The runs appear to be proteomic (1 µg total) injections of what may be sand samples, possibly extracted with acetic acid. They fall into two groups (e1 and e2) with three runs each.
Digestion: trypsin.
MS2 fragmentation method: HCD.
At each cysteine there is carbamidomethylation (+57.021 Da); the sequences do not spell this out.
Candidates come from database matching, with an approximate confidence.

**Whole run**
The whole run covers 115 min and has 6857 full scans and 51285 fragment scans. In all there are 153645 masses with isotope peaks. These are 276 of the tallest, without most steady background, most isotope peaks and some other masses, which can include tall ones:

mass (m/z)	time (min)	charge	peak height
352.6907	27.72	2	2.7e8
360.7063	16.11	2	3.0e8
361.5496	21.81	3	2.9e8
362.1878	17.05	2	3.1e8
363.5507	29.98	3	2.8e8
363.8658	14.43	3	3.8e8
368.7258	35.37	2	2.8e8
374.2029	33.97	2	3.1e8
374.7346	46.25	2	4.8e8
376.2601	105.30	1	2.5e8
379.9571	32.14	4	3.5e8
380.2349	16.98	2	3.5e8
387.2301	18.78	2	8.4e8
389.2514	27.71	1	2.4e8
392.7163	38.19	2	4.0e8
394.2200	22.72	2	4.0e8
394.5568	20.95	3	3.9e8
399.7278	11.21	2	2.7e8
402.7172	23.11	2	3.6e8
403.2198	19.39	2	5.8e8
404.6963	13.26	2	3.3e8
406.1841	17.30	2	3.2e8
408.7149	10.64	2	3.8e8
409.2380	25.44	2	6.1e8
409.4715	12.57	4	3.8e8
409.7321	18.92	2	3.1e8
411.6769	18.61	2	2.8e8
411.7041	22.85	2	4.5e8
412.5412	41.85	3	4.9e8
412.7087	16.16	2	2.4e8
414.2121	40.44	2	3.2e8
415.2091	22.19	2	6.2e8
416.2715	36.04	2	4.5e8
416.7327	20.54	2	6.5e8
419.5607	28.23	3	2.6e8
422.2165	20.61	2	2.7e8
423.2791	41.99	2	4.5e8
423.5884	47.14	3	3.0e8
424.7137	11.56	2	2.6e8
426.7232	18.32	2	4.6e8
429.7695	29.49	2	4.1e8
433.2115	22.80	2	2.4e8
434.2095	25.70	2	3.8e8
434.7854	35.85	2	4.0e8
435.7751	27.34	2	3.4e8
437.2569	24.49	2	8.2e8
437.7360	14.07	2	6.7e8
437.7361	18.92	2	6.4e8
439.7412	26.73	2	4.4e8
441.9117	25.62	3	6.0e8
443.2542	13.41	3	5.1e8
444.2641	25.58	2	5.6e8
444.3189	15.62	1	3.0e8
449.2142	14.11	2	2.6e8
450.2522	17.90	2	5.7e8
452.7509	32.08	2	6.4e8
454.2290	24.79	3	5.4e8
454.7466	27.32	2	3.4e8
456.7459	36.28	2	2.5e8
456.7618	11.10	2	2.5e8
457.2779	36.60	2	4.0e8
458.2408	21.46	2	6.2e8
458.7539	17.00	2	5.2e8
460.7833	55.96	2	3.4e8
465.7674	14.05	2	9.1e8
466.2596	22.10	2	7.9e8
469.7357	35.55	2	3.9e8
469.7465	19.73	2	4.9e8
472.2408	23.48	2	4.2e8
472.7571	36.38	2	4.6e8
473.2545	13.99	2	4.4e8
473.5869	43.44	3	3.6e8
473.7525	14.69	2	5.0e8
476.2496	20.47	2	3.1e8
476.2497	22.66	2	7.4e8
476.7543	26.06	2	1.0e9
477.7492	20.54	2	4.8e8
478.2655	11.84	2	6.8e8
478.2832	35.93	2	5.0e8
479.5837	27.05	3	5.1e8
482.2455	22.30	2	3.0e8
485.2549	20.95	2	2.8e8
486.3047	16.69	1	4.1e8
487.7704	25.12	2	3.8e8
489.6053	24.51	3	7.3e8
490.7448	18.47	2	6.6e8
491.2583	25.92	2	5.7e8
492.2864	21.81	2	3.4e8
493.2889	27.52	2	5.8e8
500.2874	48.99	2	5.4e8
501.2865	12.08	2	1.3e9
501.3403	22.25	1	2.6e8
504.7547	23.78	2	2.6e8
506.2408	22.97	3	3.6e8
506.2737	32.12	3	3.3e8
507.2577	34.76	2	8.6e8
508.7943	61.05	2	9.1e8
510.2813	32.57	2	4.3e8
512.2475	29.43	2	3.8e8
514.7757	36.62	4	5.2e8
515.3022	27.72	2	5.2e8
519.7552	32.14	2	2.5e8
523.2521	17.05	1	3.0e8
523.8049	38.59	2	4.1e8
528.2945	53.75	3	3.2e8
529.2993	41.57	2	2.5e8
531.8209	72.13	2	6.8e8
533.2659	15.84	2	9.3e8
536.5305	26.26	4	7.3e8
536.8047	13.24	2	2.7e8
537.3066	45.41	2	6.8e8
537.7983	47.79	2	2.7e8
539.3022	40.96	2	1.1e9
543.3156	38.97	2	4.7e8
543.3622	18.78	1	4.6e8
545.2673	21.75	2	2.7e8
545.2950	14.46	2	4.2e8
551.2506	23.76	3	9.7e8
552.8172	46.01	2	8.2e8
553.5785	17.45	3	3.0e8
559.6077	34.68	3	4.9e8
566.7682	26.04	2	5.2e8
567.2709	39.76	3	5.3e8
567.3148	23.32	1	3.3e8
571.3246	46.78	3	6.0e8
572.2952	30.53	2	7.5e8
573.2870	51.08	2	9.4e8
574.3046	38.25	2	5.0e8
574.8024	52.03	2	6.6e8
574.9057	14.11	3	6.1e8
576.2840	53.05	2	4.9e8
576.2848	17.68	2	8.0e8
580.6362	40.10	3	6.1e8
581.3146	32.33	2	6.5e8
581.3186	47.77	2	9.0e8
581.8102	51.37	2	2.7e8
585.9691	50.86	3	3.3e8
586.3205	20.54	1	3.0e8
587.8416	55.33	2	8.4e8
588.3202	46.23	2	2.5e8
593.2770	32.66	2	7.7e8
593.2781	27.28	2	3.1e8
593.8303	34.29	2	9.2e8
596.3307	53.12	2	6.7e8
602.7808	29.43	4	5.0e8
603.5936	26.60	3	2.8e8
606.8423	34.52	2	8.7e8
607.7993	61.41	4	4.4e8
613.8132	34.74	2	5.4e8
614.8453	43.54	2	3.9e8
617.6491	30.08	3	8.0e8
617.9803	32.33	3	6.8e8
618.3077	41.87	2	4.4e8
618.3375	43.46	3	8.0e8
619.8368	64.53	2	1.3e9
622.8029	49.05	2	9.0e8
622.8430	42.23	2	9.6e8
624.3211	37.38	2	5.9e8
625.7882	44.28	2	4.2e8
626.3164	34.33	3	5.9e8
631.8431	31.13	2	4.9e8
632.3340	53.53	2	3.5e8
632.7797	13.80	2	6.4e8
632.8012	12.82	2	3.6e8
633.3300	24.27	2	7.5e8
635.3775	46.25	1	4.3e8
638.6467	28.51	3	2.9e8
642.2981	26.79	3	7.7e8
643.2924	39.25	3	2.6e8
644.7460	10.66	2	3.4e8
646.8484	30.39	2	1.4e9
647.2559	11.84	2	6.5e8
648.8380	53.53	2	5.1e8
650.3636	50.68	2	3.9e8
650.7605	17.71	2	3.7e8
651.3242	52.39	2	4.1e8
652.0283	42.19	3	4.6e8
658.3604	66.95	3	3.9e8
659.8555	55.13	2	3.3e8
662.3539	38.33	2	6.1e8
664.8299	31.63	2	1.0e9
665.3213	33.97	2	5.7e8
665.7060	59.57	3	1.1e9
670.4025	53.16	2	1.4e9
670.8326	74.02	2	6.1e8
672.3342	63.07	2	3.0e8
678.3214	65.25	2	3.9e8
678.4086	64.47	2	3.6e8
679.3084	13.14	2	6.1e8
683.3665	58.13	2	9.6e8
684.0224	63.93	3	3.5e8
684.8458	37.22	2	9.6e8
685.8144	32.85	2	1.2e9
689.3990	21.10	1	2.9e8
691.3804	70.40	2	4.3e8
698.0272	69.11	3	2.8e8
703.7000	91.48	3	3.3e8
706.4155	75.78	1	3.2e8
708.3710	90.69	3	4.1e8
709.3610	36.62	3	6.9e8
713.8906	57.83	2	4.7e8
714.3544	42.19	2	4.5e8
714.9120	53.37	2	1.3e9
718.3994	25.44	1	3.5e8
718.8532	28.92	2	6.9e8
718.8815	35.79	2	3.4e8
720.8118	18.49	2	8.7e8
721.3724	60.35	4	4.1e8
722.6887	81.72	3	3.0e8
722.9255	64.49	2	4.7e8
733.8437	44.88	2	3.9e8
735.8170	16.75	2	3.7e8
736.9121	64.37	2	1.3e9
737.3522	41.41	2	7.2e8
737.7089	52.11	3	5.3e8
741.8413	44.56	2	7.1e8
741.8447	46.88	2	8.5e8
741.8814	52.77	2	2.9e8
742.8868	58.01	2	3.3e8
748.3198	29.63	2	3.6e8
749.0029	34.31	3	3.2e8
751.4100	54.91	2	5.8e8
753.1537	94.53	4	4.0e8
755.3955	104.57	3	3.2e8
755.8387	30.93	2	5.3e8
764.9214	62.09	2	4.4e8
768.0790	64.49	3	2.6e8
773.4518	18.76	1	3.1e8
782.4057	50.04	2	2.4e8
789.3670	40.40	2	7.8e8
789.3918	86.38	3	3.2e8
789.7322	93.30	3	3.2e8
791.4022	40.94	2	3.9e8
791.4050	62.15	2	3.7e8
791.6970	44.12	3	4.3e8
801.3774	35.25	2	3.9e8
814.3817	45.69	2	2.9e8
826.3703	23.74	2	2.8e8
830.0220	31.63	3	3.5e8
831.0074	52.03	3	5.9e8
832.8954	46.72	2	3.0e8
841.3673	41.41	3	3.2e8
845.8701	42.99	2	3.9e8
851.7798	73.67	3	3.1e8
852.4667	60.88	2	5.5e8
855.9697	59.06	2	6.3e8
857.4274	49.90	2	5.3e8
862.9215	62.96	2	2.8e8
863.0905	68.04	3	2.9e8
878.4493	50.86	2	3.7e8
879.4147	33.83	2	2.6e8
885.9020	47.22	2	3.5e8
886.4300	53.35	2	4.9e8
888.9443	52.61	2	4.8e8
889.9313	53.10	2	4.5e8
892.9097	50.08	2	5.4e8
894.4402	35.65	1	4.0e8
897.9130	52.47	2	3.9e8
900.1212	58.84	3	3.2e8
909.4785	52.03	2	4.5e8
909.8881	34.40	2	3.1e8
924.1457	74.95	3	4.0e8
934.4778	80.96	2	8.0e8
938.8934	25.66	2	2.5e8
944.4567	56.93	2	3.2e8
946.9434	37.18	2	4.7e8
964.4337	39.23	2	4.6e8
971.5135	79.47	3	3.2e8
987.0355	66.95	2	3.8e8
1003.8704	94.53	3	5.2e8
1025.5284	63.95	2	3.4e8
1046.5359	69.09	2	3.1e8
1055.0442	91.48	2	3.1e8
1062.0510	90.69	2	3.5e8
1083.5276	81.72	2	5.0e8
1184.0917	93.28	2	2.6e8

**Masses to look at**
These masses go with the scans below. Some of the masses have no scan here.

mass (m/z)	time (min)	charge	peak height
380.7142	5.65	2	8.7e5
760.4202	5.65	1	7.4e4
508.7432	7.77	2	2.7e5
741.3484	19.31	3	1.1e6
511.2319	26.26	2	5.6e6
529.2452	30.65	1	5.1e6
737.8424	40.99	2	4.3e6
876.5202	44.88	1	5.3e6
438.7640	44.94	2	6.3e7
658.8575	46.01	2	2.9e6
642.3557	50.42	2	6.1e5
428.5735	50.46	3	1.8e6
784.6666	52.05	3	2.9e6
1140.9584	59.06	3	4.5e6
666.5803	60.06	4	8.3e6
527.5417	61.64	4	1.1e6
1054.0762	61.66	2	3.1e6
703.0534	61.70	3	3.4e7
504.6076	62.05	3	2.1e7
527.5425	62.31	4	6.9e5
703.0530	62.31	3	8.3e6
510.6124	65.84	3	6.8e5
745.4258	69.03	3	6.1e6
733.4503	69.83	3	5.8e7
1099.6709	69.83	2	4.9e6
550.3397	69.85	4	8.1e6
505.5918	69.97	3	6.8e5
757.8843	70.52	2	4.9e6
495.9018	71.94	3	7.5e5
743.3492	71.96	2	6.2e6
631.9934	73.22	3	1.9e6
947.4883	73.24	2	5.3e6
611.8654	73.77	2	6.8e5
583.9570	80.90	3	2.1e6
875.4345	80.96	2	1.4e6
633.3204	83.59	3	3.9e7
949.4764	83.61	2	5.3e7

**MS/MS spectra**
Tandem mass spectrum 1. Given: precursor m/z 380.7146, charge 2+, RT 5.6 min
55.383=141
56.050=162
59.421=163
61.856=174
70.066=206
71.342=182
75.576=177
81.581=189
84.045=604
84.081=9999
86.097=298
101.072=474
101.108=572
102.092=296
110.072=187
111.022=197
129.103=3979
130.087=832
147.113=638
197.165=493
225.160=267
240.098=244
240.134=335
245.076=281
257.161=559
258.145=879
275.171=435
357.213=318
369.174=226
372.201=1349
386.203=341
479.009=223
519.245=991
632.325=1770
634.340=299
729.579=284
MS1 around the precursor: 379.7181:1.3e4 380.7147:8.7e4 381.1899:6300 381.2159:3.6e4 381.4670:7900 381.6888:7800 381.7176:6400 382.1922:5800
Fragment matches:
84.045 → imm. E-H2O
84.081 → imm. K-NH3
86.097 → imm. L/I
101.108 → a1
129.103 → y1-H2O
130.087 → y1-NH3
147.113 → y1
225.160 → b2-NH3
258.145 → y2-H2O
357.213 → b3
372.201 → prec-NH3++
386.203 → y4-H2O
519.245 → y5
632.325 → y6
Proposed sequence: KIDAGEK
Est. probability: 95%

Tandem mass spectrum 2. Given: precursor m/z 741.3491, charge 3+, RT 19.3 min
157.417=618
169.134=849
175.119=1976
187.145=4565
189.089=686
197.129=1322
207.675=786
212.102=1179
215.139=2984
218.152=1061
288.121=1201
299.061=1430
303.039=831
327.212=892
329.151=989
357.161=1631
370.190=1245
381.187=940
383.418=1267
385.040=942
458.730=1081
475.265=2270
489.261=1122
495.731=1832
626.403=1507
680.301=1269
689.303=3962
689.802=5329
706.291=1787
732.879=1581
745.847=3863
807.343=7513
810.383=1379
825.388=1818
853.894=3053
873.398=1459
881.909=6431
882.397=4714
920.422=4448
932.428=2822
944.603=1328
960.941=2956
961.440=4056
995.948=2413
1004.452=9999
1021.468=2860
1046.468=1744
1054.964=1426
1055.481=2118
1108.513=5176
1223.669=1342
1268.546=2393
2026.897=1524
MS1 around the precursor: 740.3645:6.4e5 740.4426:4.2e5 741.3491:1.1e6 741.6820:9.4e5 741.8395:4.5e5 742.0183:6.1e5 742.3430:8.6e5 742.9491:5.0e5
Fragment matches:
187.145 → a2
189.089 → int. TS
197.129 → b2-H2O
215.139 → b2
475.265 → y4
495.731 → y8++
680.301 → y12-H2O++
689.303 → y12++
689.802 → y12++ iso1
745.847 → y13++
873.398 → y16-NH3++
881.909 → y16++
932.428 → y17++
960.941 → y18++
961.440 → y18++ iso1
995.948 → y19-NH3++
1004.452 → y19++
1046.468 → y20-NH3++
1054.964 → y20++
Proposed sequence: LTSGTGSQLGNTDEDRDSVRN
Est. probability: 90%

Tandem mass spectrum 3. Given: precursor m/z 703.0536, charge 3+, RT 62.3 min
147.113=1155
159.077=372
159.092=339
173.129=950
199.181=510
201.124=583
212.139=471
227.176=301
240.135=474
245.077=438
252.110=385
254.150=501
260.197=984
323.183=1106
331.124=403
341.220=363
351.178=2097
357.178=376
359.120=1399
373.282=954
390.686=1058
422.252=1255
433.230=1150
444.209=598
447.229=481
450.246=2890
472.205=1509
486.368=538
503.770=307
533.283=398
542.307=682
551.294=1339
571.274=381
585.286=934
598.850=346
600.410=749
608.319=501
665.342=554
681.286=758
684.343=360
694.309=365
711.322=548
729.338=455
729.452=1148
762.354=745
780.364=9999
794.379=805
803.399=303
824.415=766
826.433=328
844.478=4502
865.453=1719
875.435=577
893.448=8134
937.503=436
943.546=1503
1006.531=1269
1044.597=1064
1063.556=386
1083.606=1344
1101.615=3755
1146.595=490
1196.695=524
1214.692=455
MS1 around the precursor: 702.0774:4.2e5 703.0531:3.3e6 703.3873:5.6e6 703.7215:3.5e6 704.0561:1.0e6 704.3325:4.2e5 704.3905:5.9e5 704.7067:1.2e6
Fragment matches:
147.113 → y1
159.077 → int. TG
173.129 → int. VT-CO
199.181 → int. II-CO
201.124 → int. VT
227.176 → int. II
245.077 → int. DE
252.110 → int. GGH
260.197 → y2
323.183 → a4
331.124 → int. TGGD
341.220 → int. NLL
351.178 → b4
357.178 → int. ENL
359.120 → int. DEN
373.282 → y3
390.686 → b9++
422.252 → a5
447.229 → b10++
450.246 → b5
472.205 → int. DENL
486.368 → y4
503.770 → b11++
533.283 → b6-H2O
542.307 → y10-H2O++
551.294 → b6
598.850 → y11-H2O++
600.410 → y5
608.319 → b7
665.342 → b8
729.452 → y6
762.354 → b9-H2O
780.364 → b9
844.478 → y7
865.453 → a10
875.435 → b10-H2O
893.448 → b10
943.546 → y8
1006.531 → b11
1044.597 → y9
1063.556 → b12
1083.606 → y10-H2O
1101.615 → y10
1146.595 → b13-H2O
1196.695 → y11-H2O
1214.692 → y11
Proposed sequence: VGGHVTGGDIIGTVDENLLIK
Est. probability: 99%

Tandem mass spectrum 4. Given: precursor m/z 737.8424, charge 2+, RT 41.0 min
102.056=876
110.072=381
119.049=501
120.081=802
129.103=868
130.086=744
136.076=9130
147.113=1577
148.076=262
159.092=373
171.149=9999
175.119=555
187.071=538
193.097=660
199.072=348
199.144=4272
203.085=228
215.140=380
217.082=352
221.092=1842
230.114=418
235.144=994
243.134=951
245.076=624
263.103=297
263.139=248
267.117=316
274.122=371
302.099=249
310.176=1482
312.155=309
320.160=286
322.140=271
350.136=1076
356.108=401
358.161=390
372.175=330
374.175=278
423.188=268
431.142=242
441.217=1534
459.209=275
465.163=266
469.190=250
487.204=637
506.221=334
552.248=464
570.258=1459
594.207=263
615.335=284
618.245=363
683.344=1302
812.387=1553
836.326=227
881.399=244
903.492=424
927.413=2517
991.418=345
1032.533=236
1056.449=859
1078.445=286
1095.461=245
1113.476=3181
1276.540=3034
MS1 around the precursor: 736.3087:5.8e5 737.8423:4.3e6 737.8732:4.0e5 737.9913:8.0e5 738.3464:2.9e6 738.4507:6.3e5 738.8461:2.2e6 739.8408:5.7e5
Fragment matches:
102.056 → imm. E
129.103 → y1-H2O
130.086 → y1-NH3
136.076 → imm. Y
147.113 → y1
171.149 → a2
187.071 → int. GE
193.097 → int. YG-CO
199.144 → b2
215.140 → int. EI-CO
217.082 → int. EN(+0.98)-CO
221.092 → int. YG
235.144 → int. VY-CO
243.134 → int. EI
245.076 → int. EN(+0.98)
263.139 → int. VY
302.099 → int. GEN(+0.98)
310.176 → y2
320.160 → int. VYG
350.136 → int. YGE
358.161 → int. N(+0.98)EI
372.175 → int. EIE
374.175 → int. IEM
431.142 → int. GEN(+0.98)E
441.217 → y3
465.163 → int. YGEN(+0.98)
487.204 → int. EN(+0.98)EI
552.248 → y4-H2O
570.258 → y4
683.344 → y5
812.387 → y6
927.413 → y7
1056.449 → y8
1095.461 → y9-H2O
1113.476 → y9
1276.540 → y10
Proposed sequence: VVYGEN(+0.98)EIEMYK
Est. probability: 99%

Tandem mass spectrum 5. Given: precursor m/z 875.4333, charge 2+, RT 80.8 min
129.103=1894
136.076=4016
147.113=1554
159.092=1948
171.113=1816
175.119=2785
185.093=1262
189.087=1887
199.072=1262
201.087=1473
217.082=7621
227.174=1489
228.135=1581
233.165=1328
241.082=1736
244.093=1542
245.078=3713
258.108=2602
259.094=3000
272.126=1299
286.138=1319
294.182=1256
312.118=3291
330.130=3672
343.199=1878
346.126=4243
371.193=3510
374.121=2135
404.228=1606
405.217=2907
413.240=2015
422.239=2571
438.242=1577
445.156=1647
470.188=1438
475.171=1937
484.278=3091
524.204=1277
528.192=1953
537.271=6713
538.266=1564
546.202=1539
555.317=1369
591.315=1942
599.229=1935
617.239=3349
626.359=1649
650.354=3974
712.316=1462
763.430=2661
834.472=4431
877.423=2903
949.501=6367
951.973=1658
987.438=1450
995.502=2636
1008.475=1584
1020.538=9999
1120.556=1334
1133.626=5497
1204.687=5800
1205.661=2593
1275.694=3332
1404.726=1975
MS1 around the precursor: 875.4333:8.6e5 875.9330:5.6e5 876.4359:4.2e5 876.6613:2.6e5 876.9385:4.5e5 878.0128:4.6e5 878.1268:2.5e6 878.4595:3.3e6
Fragment matches:
129.103 → y1-H2O
147.113 → y1
189.087 → a2
199.072 → b2-H2O
201.087 → int. EA
217.082 → b2
227.174 → int. LI
241.082 → int. EE-H2O
244.093 → int. DQ
245.078 → int. DE
258.108 → int. ADA
259.094 → int. EE
272.126 → int. EAA
294.182 → y2
312.118 → int. EEA-H2O
330.130 → int. EEA
346.126 → b3
371.193 → int. ALAD
374.121 → int. DEE
404.228 → y3-H2O
405.217 → y3-NH3
413.240 → int. DALI
422.239 → y3
445.156 → int. DEEA
475.171 → b4
528.192 → b5-H2O
537.271 → y4
546.202 → b5
599.229 → b6-H2O
617.239 → b6
650.354 → y5
712.316 → b7-H2O
763.430 → y6
834.472 → y7
949.501 → y8
987.438 → b10
1020.538 → y9
1133.626 → y10
1275.694 → y12
1404.726 → y13
Proposed sequence: TDEEAALADALIDQFK
Est. probability: 99%

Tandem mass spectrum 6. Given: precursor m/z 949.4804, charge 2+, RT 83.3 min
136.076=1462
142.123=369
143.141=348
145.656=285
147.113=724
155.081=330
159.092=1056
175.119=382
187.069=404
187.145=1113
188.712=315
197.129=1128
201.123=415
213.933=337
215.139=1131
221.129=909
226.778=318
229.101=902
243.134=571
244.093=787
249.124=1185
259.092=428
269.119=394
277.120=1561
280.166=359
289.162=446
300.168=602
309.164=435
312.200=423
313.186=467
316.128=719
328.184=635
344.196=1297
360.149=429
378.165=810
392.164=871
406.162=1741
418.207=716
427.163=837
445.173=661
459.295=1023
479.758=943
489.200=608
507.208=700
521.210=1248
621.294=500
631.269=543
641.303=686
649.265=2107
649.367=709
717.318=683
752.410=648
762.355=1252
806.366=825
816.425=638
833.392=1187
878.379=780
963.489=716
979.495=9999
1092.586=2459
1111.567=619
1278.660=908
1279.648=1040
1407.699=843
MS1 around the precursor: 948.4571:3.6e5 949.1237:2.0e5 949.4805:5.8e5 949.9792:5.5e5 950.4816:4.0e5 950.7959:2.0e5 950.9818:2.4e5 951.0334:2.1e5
Fragment matches:
136.076 → imm. Y
147.113 → y1
159.092 → imm. W
187.145 → a2
197.129 → b2-H2O
201.123 → y2-NH3
215.139 → b2
221.129 → int. TF-CO
229.101 → int. PM
249.124 → int. TF
259.092 → int. EE
277.120 → int. FE
313.186 → int. QLA
316.128 → int. EW
344.196 → b3-H2O
378.165 → int. TFE
392.164 → int. PMY
406.162 → int. FEE
427.163 → int. EEW-H2O
445.173 → int. EEW
459.295 → y4
507.208 → int. TFEE
521.210 → int. PMYE
649.265 → int. PMYEQ
762.355 → int. PMYEQL
806.366 → b6
833.392 → y13-H2O++
979.495 → y8
1092.586 → y9
1278.660 → y10
1407.699 → y11
Proposed sequence: LTFEEWLPMYEQLAK
Est. probability: 99%

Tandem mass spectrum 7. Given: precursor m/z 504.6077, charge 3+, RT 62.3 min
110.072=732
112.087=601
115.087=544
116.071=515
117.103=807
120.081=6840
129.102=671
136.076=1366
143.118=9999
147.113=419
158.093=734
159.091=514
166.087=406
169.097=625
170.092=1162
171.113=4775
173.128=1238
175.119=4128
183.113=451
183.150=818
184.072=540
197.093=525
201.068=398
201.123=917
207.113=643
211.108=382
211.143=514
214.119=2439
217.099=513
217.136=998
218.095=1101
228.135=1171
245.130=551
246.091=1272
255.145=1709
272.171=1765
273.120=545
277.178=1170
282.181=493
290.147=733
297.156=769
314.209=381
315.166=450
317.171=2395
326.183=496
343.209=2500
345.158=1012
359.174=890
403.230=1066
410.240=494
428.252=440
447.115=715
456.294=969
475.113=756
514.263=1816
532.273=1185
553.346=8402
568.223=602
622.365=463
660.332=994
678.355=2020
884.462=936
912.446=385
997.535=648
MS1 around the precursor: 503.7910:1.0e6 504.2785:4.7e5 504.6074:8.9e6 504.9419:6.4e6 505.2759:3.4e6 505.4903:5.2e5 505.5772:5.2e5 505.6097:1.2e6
Fragment matches:
112.087 → imm. R-NH3
120.081 → imm. F
143.118 → a2
158.093 → y1-NH3
169.097 → int. AP
171.113 → b2
173.128 → int. IS-CO
175.119 → y1
183.113 → int. IS-H2O
183.150 → int. PI-CO
201.123 → int. IS
211.143 → int. PI
214.119 → int. VN
217.136 → int. MI-CO
218.095 → int. NM-CO
245.130 → int. MI
246.091 → int. NM
255.145 → y2-NH3
272.171 → y2
277.178 → y5++
282.181 → int. PIA
317.171 → y6-NH3++
326.183 → y3-NH3
343.209 → y3
345.158 → int. VNM
359.174 → int. NMI
456.294 → y4
553.346 → y5
884.462 → y8
Proposed sequence: AVVNMISFN(-17.03)PIAPR
Est. probability: 65%
Could also be: AVVN(-17.03)MISFNPIAPR, probability 5%; anything else, probability 30%

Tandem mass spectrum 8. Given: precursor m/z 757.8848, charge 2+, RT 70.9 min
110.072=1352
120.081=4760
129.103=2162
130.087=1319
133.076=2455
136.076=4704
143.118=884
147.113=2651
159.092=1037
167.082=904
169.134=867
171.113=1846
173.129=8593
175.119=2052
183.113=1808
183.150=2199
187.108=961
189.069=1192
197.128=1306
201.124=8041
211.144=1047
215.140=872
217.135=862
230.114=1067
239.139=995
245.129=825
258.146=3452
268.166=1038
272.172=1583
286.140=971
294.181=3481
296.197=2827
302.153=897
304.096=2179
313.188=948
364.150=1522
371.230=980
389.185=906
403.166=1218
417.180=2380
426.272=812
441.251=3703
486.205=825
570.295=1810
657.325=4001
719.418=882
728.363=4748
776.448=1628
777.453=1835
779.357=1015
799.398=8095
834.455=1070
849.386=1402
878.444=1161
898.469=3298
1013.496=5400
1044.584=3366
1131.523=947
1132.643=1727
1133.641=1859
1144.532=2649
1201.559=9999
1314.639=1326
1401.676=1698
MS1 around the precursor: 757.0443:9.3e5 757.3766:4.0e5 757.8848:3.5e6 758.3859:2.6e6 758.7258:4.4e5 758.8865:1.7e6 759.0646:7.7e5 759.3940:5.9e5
Fragment matches:
120.081 → imm. F
129.103 → y1-H2O
130.087 → y1-NH3
143.118 → int. IG-CO
147.113 → y1
171.113 → int. IG
173.129 → a2
183.113 → b2-H2O
189.069 → int. GM
201.124 → b2
230.114 → int. AAS
258.146 → int. SIG
286.140 → int. DVA
294.181 → y2
296.197 → b3-H2O
302.153 → int. IGM
304.096 → int. GMD
364.150 → int. SEF
371.230 → b4
389.185 → int. SIGM
403.166 → int. GMDV
417.180 → int. IGMD
441.251 → y3
570.295 → y4
657.325 → y5
728.363 → y6
799.398 → y7
898.469 → y8
1013.496 → y9
1144.532 → y10
1201.559 → y11
1314.639 → y12
1401.676 → y13
Proposed sequence: ISIGMDVAASEFFK
Est. probability: 99%

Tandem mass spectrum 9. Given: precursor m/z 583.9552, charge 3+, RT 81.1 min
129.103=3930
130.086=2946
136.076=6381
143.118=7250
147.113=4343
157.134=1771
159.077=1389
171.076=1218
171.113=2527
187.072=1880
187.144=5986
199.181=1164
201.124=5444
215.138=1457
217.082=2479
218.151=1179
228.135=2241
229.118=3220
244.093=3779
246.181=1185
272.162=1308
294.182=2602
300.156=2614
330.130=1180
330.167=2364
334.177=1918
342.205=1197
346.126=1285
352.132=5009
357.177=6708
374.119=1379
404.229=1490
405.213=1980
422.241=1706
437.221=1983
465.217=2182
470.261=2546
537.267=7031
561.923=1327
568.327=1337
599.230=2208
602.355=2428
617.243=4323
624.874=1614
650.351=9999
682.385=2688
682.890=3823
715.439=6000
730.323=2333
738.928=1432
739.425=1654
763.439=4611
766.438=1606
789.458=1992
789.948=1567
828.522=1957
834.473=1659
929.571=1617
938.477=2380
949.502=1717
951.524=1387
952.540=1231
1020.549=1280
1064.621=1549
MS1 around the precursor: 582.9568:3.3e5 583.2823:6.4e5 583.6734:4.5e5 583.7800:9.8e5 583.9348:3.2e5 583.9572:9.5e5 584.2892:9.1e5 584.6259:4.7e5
The same neutral mass as scan 5, at another charge and at about the same time. Shared peaks include that scan's y1, y2, y3, y4, y5, y6, y7 and y8.
Fragment matches:
129.103 → y1-H2O
130.086 → y1-NH3
147.113 → y1
217.082 → b2
294.182 → y2
300.156 → int. LAD
330.130 → int. EEA
342.205 → int. LID
346.126 → b3
357.177 → int. IDQ
374.119 → int. DEE
404.229 → y3-H2O
405.213 → y3-NH3
422.241 → y3
470.261 → int. LIDQ
537.267 → y4
599.230 → b6-H2O
617.243 → b6
650.351 → y5
730.323 → b7
763.439 → y6
834.473 → y7
949.502 → y8
Proposed sequence: TDEEAALADALIDQFK
Est. probability: 99%

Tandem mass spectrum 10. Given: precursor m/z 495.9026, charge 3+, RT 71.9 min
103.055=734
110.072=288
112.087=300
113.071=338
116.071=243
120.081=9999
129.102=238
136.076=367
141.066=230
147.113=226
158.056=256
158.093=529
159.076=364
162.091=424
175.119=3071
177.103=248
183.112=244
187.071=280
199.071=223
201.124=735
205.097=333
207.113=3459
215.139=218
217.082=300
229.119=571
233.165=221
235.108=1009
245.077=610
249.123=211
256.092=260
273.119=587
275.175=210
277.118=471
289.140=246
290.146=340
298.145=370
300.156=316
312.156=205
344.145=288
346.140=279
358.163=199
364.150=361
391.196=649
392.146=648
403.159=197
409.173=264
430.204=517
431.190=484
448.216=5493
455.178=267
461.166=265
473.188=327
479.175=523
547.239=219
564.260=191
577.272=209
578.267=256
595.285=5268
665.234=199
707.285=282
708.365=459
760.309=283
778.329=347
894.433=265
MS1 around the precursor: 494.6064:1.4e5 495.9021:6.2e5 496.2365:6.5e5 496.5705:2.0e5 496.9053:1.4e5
Fragment matches:
112.087 → imm. R-NH3
120.081 → imm. F
141.066 → int. GT-H2O
158.093 → y1-NH3
159.076 → int. GT
175.119 → y1
177.103 → int. FG-CO
187.071 → int. DA
199.071 → int. TD-H2O
201.124 → int. DL-CO
205.097 → int. FG
207.113 → a2
217.082 → int. TD
229.119 → int. DL
235.108 → b2
245.077 → int. ED
249.123 → int. FE-CO
273.119 → y2-NH3
277.118 → int. FE
289.140 → y5-H2O++
290.146 → y2
298.145 → y5++
300.156 → int. LDA
344.145 → int. DLD
346.140 → b3-H2O
358.163 → int. EDL
364.150 → b3
391.196 → y3
392.146 → int. FED
430.204 → y4-H2O
431.190 → y4-NH3
448.216 → y4
461.166 → b4-H2O
473.188 → int. EDLD
479.175 → b4
577.272 → y5-H2O
595.285 → y5
707.285 → b6
708.365 → y6
760.309 → b7-H2O
778.329 → b7
894.433 → y8
Proposed sequence: SFEDLDALFGTDR
Est. probability: 99%

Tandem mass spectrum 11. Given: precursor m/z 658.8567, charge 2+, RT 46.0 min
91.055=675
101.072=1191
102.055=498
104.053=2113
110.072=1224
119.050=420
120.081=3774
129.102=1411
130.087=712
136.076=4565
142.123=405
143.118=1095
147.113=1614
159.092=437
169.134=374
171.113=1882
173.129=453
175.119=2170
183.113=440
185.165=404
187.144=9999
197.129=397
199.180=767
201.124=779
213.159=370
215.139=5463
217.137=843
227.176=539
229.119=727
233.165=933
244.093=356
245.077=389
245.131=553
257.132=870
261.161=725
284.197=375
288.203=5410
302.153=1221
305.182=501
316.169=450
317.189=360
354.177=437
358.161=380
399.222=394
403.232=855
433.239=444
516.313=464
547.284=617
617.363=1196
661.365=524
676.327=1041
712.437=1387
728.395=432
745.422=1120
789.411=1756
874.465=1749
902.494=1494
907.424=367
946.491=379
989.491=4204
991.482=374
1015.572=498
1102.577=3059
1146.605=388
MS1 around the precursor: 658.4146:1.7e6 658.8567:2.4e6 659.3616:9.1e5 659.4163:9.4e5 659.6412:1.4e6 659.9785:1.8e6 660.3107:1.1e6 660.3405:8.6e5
Fragment matches:
101.072 → imm. Q
102.055 → imm. E
175.119 → y1
187.144 → a2
197.129 → b2-H2O
199.180 → int. LI-CO
201.124 → int. ID-CO
215.139 → b2
227.176 → int. LI
229.119 → int. ID
245.077 → int. DE
288.203 → y2
358.161 → int. IDE
403.232 → y3
516.313 → y4
617.363 → y5
728.395 → y6-NH3
745.422 → y6
874.465 → y7
989.491 → y8
1102.577 → y9
Proposed sequence: TLIDEQTIDIR
Est. probability: 99%

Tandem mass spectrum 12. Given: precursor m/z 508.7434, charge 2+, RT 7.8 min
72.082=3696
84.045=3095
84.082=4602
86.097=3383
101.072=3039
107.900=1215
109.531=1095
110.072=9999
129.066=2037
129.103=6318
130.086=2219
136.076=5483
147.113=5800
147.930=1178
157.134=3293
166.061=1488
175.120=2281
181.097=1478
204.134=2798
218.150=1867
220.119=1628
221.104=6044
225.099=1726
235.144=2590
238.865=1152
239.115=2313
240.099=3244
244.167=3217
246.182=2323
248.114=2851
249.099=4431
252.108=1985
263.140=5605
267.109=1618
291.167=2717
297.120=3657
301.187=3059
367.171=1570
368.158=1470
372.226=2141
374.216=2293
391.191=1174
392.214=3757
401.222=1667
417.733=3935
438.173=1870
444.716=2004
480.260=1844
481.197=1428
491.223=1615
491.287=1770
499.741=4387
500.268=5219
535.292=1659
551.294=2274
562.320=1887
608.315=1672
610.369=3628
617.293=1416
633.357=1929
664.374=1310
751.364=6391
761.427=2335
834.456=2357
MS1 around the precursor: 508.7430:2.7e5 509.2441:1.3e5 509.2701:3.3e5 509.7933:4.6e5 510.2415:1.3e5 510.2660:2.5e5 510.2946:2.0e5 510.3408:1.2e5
Fragment matches:
84.045 → imm. E-H2O
84.082 → imm. K-NH3
101.072 → a1
110.072 → imm. H
129.103 → y1-H2O
130.086 → y1-NH3
136.076 → imm. Y
147.113 → y1
244.167 → y2
248.114 → b2-H2O
249.099 → b2-NH3
301.187 → y3
372.226 → y4
444.716 → y8++
499.741 → prec-H2O++
535.292 → y5
751.364 → y7
Proposed sequence: QHSEYAGPK
Est. probability: 99%

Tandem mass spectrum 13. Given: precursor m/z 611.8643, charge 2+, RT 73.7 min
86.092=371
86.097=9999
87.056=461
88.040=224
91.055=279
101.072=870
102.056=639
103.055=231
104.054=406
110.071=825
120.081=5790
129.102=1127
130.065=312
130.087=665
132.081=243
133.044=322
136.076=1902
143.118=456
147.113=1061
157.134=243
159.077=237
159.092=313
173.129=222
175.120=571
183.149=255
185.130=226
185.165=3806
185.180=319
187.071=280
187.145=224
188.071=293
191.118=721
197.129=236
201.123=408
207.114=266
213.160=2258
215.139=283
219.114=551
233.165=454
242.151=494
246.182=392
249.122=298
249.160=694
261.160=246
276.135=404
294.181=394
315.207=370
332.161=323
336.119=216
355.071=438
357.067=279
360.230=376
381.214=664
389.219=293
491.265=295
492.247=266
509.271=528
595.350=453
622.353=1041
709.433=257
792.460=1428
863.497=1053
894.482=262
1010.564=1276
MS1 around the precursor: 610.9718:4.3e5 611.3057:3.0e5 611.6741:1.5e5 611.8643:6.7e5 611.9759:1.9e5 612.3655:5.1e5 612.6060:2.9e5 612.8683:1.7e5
Fragment matches:
86.097 → imm. L/I
101.072 → imm. Q
120.081 → imm. F
129.102 → y1-H2O
130.087 → y1-NH3
147.113 → y1
185.165 → a2
191.118 → int. FA-CO
213.160 → b2
219.114 → int. FA
233.165 → int. LF-CO
242.151 → int. LQ
261.160 → int. LF
276.135 → int. FAG
294.181 → y2
360.230 → b3
381.214 → y3
389.219 → int. LFAG
491.265 → y4-H2O
492.247 → y4-NH3
509.271 → y4
622.353 → y5
792.460 → y7
863.497 → y8
1010.564 → y9
Proposed sequence: VLFAGILQSFK
Est. probability: 99%

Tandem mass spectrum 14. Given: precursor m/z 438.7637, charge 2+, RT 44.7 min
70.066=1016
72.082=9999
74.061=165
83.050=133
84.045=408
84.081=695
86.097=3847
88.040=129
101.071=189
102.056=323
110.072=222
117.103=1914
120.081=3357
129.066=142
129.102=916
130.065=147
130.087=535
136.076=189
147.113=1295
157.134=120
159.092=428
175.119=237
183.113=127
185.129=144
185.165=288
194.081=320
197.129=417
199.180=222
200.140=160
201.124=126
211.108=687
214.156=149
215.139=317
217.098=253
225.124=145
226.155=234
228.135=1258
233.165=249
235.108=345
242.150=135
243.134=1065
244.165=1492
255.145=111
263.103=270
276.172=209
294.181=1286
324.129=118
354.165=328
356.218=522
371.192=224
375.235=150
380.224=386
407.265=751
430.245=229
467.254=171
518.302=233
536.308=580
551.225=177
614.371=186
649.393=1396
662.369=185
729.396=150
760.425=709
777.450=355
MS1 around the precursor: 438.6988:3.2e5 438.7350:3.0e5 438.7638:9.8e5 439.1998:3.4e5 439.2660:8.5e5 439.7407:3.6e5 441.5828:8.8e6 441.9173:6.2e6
Fragment matches:
72.082 → imm. V
84.045 → imm. E-H2O
84.081 → imm. K-NH3
86.097 → imm. L/I
101.071 → imm. Q
102.056 → imm. E
120.081 → imm. F
129.102 → y1-H2O
130.087 → y1-NH3
147.113 → y1
200.140 → a2
211.108 → b2-NH3
214.156 → int. QI-CO
215.139 → int. IE-CO
225.124 → int. IE-H2O
228.135 → b2
242.150 → int. QI
243.134 → int. IE
276.172 → y2-H2O
294.181 → y2
356.218 → int. IEL
371.192 → int. QIE
380.224 → y6-H2O++
407.265 → y3
430.245 → prec-NH3++
518.302 → y4-H2O
536.308 → y4
649.393 → y5
760.425 → y6-NH3
777.450 → y6
Proposed sequence: VQIELFK
Est. probability: 99%

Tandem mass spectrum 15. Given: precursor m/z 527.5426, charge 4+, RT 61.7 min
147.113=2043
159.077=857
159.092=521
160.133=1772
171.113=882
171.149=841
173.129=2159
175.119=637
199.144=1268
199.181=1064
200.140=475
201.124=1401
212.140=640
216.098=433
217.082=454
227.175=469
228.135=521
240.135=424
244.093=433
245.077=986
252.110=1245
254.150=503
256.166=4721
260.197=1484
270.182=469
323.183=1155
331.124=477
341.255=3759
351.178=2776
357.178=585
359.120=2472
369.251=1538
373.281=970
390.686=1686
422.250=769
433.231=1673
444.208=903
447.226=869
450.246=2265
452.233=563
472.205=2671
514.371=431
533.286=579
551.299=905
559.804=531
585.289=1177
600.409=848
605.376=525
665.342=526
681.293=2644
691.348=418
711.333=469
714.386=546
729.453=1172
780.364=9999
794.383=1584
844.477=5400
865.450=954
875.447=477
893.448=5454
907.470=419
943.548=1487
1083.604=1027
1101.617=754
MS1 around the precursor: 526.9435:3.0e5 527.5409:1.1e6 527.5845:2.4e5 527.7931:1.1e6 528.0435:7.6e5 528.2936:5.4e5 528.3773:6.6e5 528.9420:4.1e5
Same neutral mass as scan 3, in a different charge state. Recurring here: scan 3's y1, y2, y3, y5, y6, y7, y8 and y10.
Fragment matches:
147.113 → y1
159.077 → int. TG
171.113 → int. IG
173.129 → int. VT-CO
199.181 → int. II-CO
200.140 → int. NL-CO
201.124 → int. VT
216.098 → int. TGG
217.082 → int. DE-CO
227.175 → int. II
228.135 → int. NL
244.093 → int. EN
245.077 → int. DE
252.110 → int. GGH
260.197 → y2
323.183 → a4
331.124 → int. TGGD
351.178 → b4
357.178 → int. ENL
359.120 → int. DEN
373.281 → y3
390.686 → b9++
422.250 → a5
447.226 → b10++
450.246 → b5
472.205 → int. DENL
533.286 → b6-H2O
551.299 → b6
600.409 → y5
665.342 → b8
729.453 → y6
780.364 → b9
844.477 → y7
865.450 → a10
893.448 → b10
943.548 → y8
1083.604 → y10-H2O
1101.617 → y10
Proposed sequence: VGGHVTGGDIIGTVDENLLIK
Est. probability: 99%

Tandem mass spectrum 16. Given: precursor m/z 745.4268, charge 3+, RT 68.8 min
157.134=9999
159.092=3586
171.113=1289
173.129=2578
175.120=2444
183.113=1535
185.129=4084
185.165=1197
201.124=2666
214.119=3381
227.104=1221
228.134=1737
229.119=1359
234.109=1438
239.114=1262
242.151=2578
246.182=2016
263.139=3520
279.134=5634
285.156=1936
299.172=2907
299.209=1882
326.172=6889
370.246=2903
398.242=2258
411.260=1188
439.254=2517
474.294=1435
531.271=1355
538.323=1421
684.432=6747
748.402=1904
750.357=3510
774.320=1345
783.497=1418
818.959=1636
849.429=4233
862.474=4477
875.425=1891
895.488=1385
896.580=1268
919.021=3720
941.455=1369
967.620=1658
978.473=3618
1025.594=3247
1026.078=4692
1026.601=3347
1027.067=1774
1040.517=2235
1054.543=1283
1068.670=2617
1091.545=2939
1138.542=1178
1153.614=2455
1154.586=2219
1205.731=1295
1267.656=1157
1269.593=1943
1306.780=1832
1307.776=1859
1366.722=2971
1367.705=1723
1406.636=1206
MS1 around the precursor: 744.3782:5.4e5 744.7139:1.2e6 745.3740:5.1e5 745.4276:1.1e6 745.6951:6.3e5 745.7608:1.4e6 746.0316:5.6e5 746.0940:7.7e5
Fragment matches:
157.134 → a2
185.129 → b2
214.119 → int. GGV
228.134 → int. LGG
242.151 → b3
246.182 → y2
299.172 → b4
326.172 → int. PLD
370.246 → a5
398.242 → b5
439.254 → int. PLDL
474.294 → y4
538.323 → int. PLDLV
684.432 → y6
783.497 → y7
818.959 → y15++
862.474 → y16++
896.580 → y8
919.021 → y17++
967.620 → y9
1068.670 → y10
1205.731 → y11
1267.656 → b13
1306.780 → y12
1307.776 → y12 iso1
Proposed sequence: ALGGVLSCGITHTAIVPLDLVK
Est. probability: 99%

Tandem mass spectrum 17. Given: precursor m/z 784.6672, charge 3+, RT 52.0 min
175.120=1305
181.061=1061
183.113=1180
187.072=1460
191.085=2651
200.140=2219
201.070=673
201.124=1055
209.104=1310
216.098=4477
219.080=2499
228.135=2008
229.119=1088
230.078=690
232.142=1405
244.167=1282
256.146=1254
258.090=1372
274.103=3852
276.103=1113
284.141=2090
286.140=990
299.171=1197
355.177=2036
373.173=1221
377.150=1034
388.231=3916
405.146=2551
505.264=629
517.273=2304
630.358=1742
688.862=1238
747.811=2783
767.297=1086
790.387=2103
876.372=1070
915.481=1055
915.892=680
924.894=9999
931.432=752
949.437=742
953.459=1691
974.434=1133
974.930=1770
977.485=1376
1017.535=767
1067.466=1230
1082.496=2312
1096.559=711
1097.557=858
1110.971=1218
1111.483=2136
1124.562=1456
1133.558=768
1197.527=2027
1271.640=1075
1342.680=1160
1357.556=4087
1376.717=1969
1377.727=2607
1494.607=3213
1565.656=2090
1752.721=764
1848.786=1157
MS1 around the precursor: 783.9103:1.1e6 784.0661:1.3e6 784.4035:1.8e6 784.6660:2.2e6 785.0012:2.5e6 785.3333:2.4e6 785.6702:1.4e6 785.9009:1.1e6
Fragment matches:
175.120 → y1
187.072 → int. GE
191.085 → a2
201.070 → b2-H2O
201.124 → int. EV-CO
209.104 → int. AH
219.080 → b2
229.119 → int. EV
232.142 → y2
256.146 → int. PW-CO
258.090 → b3-H2O
274.103 → int. SGE
276.103 → b3
284.141 → int. PW
286.140 → int. GEV
355.177 → int. PWA
373.173 → int. SGEV
377.150 → a4
388.231 → y4
405.146 → b4
517.273 → y5
630.358 → y6
747.811 → y12++
767.297 → int. PWAHCD
790.387 → y7
876.372 → y14++
915.892 → y15-H2O++
924.894 → y15++
953.459 → y8
974.434 → y16++
974.930 → y16++ iso1
1067.466 → y18++
1082.496 → y9
1110.971 → y19++
1111.483 → y19++ iso1
1197.527 → y10
1357.556 → y11
1494.607 → y12
1565.656 → y13
1848.786 → y15
Proposed sequence: MSGEVPWAHCDEYCLEGVGR
Est. probability: 99%

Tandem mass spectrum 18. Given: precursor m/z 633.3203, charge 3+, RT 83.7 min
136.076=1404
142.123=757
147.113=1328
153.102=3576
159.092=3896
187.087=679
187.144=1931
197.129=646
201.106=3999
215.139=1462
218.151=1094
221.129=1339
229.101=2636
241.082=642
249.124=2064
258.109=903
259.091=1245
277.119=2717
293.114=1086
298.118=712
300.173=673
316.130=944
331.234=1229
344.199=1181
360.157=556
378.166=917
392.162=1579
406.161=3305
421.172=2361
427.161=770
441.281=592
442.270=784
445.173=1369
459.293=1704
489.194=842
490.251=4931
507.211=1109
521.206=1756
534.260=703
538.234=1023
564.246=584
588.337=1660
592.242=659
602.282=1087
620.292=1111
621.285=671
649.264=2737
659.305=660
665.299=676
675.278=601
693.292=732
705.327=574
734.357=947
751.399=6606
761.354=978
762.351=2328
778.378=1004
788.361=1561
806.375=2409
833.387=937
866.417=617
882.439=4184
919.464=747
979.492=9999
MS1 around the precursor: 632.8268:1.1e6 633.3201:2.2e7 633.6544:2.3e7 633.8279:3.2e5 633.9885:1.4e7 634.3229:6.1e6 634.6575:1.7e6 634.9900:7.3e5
Same neutral mass as scan 6, in a different charge state and at about the same time. The peaks in common include scan 6's b2, b6, y1, y4 and y8.
Fragment matches:
136.076 → imm. Y
147.113 → y1
159.092 → imm. W
187.144 → a2
197.129 → b2-H2O
201.106 → int. PM-CO
215.139 → b2
218.151 → y2
221.129 → int. TF-CO
229.101 → int. PM
241.082 → int. EE-H2O
249.124 → int. TF
258.109 → int. EQ
259.091 → int. EE
277.119 → int. FE
293.114 → int. YE
298.118 → int. EW-H2O
300.173 → int. WL
316.130 → int. EW
331.234 → y3
344.199 → b3-H2O
360.157 → int. TFE-H2O
378.166 → int. TFE
392.162 → int. PMY
406.161 → int. FEE
421.172 → int. YEQ
427.161 → int. EEW-H2O
441.281 → y4-H2O
442.270 → y4-NH3
445.173 → int. EEW
459.293 → y4
490.251 → y8++
507.211 → int. TFEE
521.206 → int. PMYE
534.260 → int. YEQL
588.337 → y5
592.242 → int. FEEW
602.282 → b5-H2O
620.292 → b5
649.264 → int. PMYEQ
751.399 → y6
762.351 → int. PMYEQL
778.378 → a6
788.361 → b6-H2O
806.375 → b6
882.439 → y7
919.464 → b7
979.492 → y8
Proposed sequence: LTFEEWLPMYEQLAK
Est. probability: 99%

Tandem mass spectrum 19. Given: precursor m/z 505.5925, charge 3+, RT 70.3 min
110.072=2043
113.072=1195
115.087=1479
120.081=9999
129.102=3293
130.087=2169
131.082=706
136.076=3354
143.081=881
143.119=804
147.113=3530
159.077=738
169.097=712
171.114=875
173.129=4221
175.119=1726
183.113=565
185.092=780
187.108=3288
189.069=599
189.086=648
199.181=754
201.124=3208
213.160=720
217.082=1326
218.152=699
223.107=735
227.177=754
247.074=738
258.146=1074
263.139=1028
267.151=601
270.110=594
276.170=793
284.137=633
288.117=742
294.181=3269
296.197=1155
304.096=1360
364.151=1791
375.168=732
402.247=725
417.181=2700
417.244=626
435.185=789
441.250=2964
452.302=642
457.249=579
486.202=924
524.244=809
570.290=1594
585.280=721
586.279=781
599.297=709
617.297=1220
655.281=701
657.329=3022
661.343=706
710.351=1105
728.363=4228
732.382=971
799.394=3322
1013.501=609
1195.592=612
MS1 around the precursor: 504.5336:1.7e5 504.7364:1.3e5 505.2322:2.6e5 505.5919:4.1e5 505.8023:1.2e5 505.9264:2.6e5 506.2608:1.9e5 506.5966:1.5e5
Same neutral mass as scan 8, at another charge. Recurring here: that scan's y1, y2, y3, y4, y5, y6, y7 and y9.
Fragment matches:
115.087 → int. AA-CO
120.081 → imm. F
129.102 → y1-H2O
130.087 → y1-NH3
131.082 → int. AS-CO
143.081 → int. AA
143.119 → int. IG-CO
147.113 → y1
159.077 → int. AS
171.114 → int. IG
173.129 → a2
183.113 → b2-H2O
189.069 → int. GM
189.086 → int. SE-CO
201.124 → b2
217.082 → int. SE
247.074 → int. MD
258.146 → int. SIG
270.110 → int. ASE-H2O
276.170 → y2-H2O
288.117 → int. ASE
294.181 → y2
296.197 → b3-H2O
304.096 → int. GMD
364.151 → int. SEF
417.181 → int. IGMD
435.185 → int. ASEF
441.250 → y3
570.290 → y4
617.297 → b6
657.329 → y5
710.351 → y6-H2O
728.363 → y6
799.394 → y7
1013.501 → y9
Proposed sequence: ISIGMDVAASEFFK
Est. probability: 99%

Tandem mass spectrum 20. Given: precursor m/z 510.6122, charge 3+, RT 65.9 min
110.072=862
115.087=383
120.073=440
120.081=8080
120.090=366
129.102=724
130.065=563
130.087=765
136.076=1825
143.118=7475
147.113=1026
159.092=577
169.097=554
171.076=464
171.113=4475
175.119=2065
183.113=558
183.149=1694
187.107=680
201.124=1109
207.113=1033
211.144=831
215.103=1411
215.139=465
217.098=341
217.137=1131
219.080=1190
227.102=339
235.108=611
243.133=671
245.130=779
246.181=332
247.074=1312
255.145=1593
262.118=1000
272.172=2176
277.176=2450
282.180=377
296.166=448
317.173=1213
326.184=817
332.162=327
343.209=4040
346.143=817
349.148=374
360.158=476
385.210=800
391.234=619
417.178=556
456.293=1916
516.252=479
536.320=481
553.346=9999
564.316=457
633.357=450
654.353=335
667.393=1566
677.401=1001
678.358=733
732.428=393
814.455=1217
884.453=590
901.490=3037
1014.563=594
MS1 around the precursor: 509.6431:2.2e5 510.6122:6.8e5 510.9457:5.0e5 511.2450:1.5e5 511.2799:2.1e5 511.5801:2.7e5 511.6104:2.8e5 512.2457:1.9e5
Fragment matches:
120.081 → imm. F
143.118 → a2
169.097 → int. AP
171.113 → b2
175.119 → y1
183.113 → int. IS-H2O
183.149 → int. PI-CO
187.107 → int. VN(+0.98)-CO
201.124 → int. IS
207.113 → int. SF-CO
211.144 → int. PI
215.103 → int. VN(+0.98)
217.098 → int. SF-H2O
217.137 → int. MI-CO
219.080 → int. N(+0.98)M-CO
235.108 → int. SF
245.130 → int. MI
247.074 → int. N(+0.98)M
255.145 → y2-NH3
262.118 → int. FN
272.172 → y2
277.176 → y5++
282.180 → int. PIA
326.184 → y3-NH3
332.162 → int. MIS
343.209 → y3
346.143 → int. VN(+0.98)M
349.148 → int. SFN
360.158 → int. N(+0.98)MI
385.210 → b4
456.293 → y4
516.252 → b5
536.320 → y5-NH3
553.346 → y5
667.393 → y6
814.455 → y7
901.490 → y8
Proposed sequence: AVVN(+0.98)MISFNPIAPR
Est. probability: 98%

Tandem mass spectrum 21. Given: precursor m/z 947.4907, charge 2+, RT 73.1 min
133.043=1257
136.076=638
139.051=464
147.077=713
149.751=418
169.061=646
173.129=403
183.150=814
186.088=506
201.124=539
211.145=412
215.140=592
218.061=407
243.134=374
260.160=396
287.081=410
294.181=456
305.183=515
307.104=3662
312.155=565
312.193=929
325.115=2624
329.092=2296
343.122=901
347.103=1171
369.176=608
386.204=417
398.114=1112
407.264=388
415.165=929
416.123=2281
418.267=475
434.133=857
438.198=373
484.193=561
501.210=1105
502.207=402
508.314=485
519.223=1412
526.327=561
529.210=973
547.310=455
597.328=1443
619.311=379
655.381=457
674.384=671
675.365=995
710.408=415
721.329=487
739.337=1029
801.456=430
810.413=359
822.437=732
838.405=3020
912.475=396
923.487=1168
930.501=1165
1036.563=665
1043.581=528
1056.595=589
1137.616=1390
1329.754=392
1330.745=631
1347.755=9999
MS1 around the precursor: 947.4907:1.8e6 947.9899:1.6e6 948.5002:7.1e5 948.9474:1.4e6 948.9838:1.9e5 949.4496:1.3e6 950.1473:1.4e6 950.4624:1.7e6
Fragment matches:
133.043 → imm. C(cam)
169.061 → b2-H2O
173.129 → int. SI-CO
183.150 → int. IP-CO
201.124 → int. SI
211.145 → int. IP
215.140 → int. IT
218.061 → int. GC
243.134 → int. EL
294.181 → int. PIT-H2O
305.183 → y3
312.193 → int. PIT
329.092 → b3-H2O
347.103 → b3
416.123 → b4-H2O
418.267 → y4
434.133 → b4
526.327 → int. PITLT
529.210 → b5-H2O
547.310 → y5
674.384 → y12++
675.365 → y6
822.437 → y7
923.487 → y8
1036.563 → y9
1137.616 → y10
1329.754 → y12-H2O
1347.755 → y12
Proposed sequence: EGCSIPITLTFQELTGK
Est. probability: 99%

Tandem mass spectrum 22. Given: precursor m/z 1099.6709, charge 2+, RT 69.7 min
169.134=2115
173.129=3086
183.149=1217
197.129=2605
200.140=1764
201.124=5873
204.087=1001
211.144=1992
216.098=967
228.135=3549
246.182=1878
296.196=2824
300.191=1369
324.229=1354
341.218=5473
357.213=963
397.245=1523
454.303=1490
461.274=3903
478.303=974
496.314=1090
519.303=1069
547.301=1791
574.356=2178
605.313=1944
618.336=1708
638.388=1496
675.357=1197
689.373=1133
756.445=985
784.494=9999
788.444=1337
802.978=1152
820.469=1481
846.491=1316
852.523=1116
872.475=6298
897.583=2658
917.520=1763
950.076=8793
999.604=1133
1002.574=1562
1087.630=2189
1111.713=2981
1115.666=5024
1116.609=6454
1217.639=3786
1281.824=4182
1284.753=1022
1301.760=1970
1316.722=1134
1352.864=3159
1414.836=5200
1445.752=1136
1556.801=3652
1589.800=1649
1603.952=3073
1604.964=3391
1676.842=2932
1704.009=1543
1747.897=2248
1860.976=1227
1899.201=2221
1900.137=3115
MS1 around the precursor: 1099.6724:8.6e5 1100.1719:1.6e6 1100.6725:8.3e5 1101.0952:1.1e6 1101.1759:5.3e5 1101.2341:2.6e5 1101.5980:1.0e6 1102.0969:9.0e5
Fragment matches:
169.134 → int. VP-CO
173.129 → a2
183.149 → int. IP-CO
197.129 → int. VP
200.140 → int. QV-CO
201.124 → b2
211.144 → int. IP
216.098 → int. SQ
228.135 → int. QV
246.182 → y2
296.196 → int. VVP
300.191 → b3
324.229 → int. IIP
357.213 → y3-NH3
397.245 → b4
461.274 → y4
478.303 → b5-H2O
496.314 → b5
547.301 → int. PVVGGH
574.356 → y5
638.388 → int. PLLSQV
756.445 → b16++
784.494 → y7
846.491 → b9
897.583 → y8
917.520 → b10
950.076 → y19++
999.604 → y20++
1087.630 → b12
1111.713 → y10
1281.824 → y12
1301.760 → b14
1352.864 → y13
1414.836 → b15
1603.952 → y16
1604.964 → y16 iso1
Proposed sequence: TVVPVVGGHAGITIIPLLSQVK
Est. probability: 99%

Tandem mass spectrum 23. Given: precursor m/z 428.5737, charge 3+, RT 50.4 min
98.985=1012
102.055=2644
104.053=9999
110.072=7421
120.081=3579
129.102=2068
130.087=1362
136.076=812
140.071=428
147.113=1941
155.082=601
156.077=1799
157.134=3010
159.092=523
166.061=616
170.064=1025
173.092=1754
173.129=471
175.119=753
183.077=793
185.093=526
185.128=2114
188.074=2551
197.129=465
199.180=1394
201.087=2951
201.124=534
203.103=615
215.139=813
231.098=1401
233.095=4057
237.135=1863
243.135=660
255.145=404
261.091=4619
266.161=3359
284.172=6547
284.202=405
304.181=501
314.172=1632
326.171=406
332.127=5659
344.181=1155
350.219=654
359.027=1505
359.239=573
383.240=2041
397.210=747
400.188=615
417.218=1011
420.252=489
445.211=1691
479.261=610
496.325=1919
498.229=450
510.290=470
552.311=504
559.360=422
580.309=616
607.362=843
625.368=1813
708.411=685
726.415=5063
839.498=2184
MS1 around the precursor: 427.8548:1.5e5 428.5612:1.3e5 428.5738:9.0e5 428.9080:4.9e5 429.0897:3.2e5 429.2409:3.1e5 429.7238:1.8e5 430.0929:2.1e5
Fragment matches:
102.055 → imm. E
104.053 → imm. M
110.072 → imm. H
129.102 → y1-H2O
130.087 → y1-NH3
147.113 → y1
157.134 → int. AL-CO
173.092 → int. EA-CO
183.077 → int. EA-H2O
185.128 → int. AL
197.129 → int. IT-H2O
201.087 → int. EA
203.103 → int. TE-CO
215.139 → int. IT
231.098 → int. TE
233.095 → a2
237.135 → int. VH
243.135 → int. EL
261.091 → b2
266.161 → y2-H2O
284.172 → y2
304.181 → y5-H2O++
314.172 → int. EAL
326.171 → int. ITE-H2O
332.127 → b3
344.181 → int. ITE
350.219 → int. LVH
383.240 → y3
417.218 → a4
420.252 → y7++
445.211 → b4
479.261 → int. ELVH
496.325 → y4
607.362 → y5-H2O
625.368 → y5
708.411 → y6-H2O
726.415 → y6
839.498 → y7
Proposed sequence: MEALITELVHK
Est. probability: 99%

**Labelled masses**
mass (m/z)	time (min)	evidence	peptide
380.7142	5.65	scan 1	KIDAGEK
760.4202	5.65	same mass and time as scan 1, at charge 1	KIDAGEK
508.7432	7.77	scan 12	QHSEYAGPK
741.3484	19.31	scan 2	LTSGTGSQLGNTDEDRDSVRN
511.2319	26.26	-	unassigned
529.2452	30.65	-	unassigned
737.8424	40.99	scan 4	VVYGEN(+0.98)EIEMYK
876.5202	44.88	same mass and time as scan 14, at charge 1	VQIELFK
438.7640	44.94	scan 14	VQIELFK
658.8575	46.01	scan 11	TLIDEQTIDIR
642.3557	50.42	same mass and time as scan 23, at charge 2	MEALITELVHK
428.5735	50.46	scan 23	MEALITELVHK
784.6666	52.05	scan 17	MSGEVPWAHCDEYCLEGVGR
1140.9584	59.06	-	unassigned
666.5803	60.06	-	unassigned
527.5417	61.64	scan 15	VGGHVTGGDIIGTVDENLLIK
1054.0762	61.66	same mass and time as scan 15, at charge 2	VGGHVTGGDIIGTVDENLLIK
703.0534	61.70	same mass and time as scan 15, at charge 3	VGGHVTGGDIIGTVDENLLIK
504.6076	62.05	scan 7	AVVNMISFN(-17.03)PIAPR (uncertain)
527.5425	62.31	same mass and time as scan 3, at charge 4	VGGHVTGGDIIGTVDENLLIK
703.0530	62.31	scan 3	VGGHVTGGDIIGTVDENLLIK
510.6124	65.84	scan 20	AVVN(+0.98)MISFNPIAPR
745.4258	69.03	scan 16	ALGGVLSCGITHTAIVPLDLVK
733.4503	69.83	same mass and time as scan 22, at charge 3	TVVPVVGGHAGITIIPLLSQVK
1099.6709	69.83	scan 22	TVVPVVGGHAGITIIPLLSQVK
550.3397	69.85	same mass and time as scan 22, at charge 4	TVVPVVGGHAGITIIPLLSQVK
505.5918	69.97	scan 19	ISIGMDVAASEFFK
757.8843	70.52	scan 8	ISIGMDVAASEFFK
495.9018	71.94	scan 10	SFEDLDALFGTDR
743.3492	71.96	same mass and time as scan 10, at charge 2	SFEDLDALFGTDR
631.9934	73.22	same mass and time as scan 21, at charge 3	EGCSIPITLTFQELTGK
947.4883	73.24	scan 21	EGCSIPITLTFQELTGK
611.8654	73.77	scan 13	VLFAGILQSFK
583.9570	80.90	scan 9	TDEEAALADALIDQFK
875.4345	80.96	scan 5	TDEEAALADALIDQFK
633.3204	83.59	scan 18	LTFEEWLPMYEQLAK
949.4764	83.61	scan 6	LTFEEWLPMYEQLAK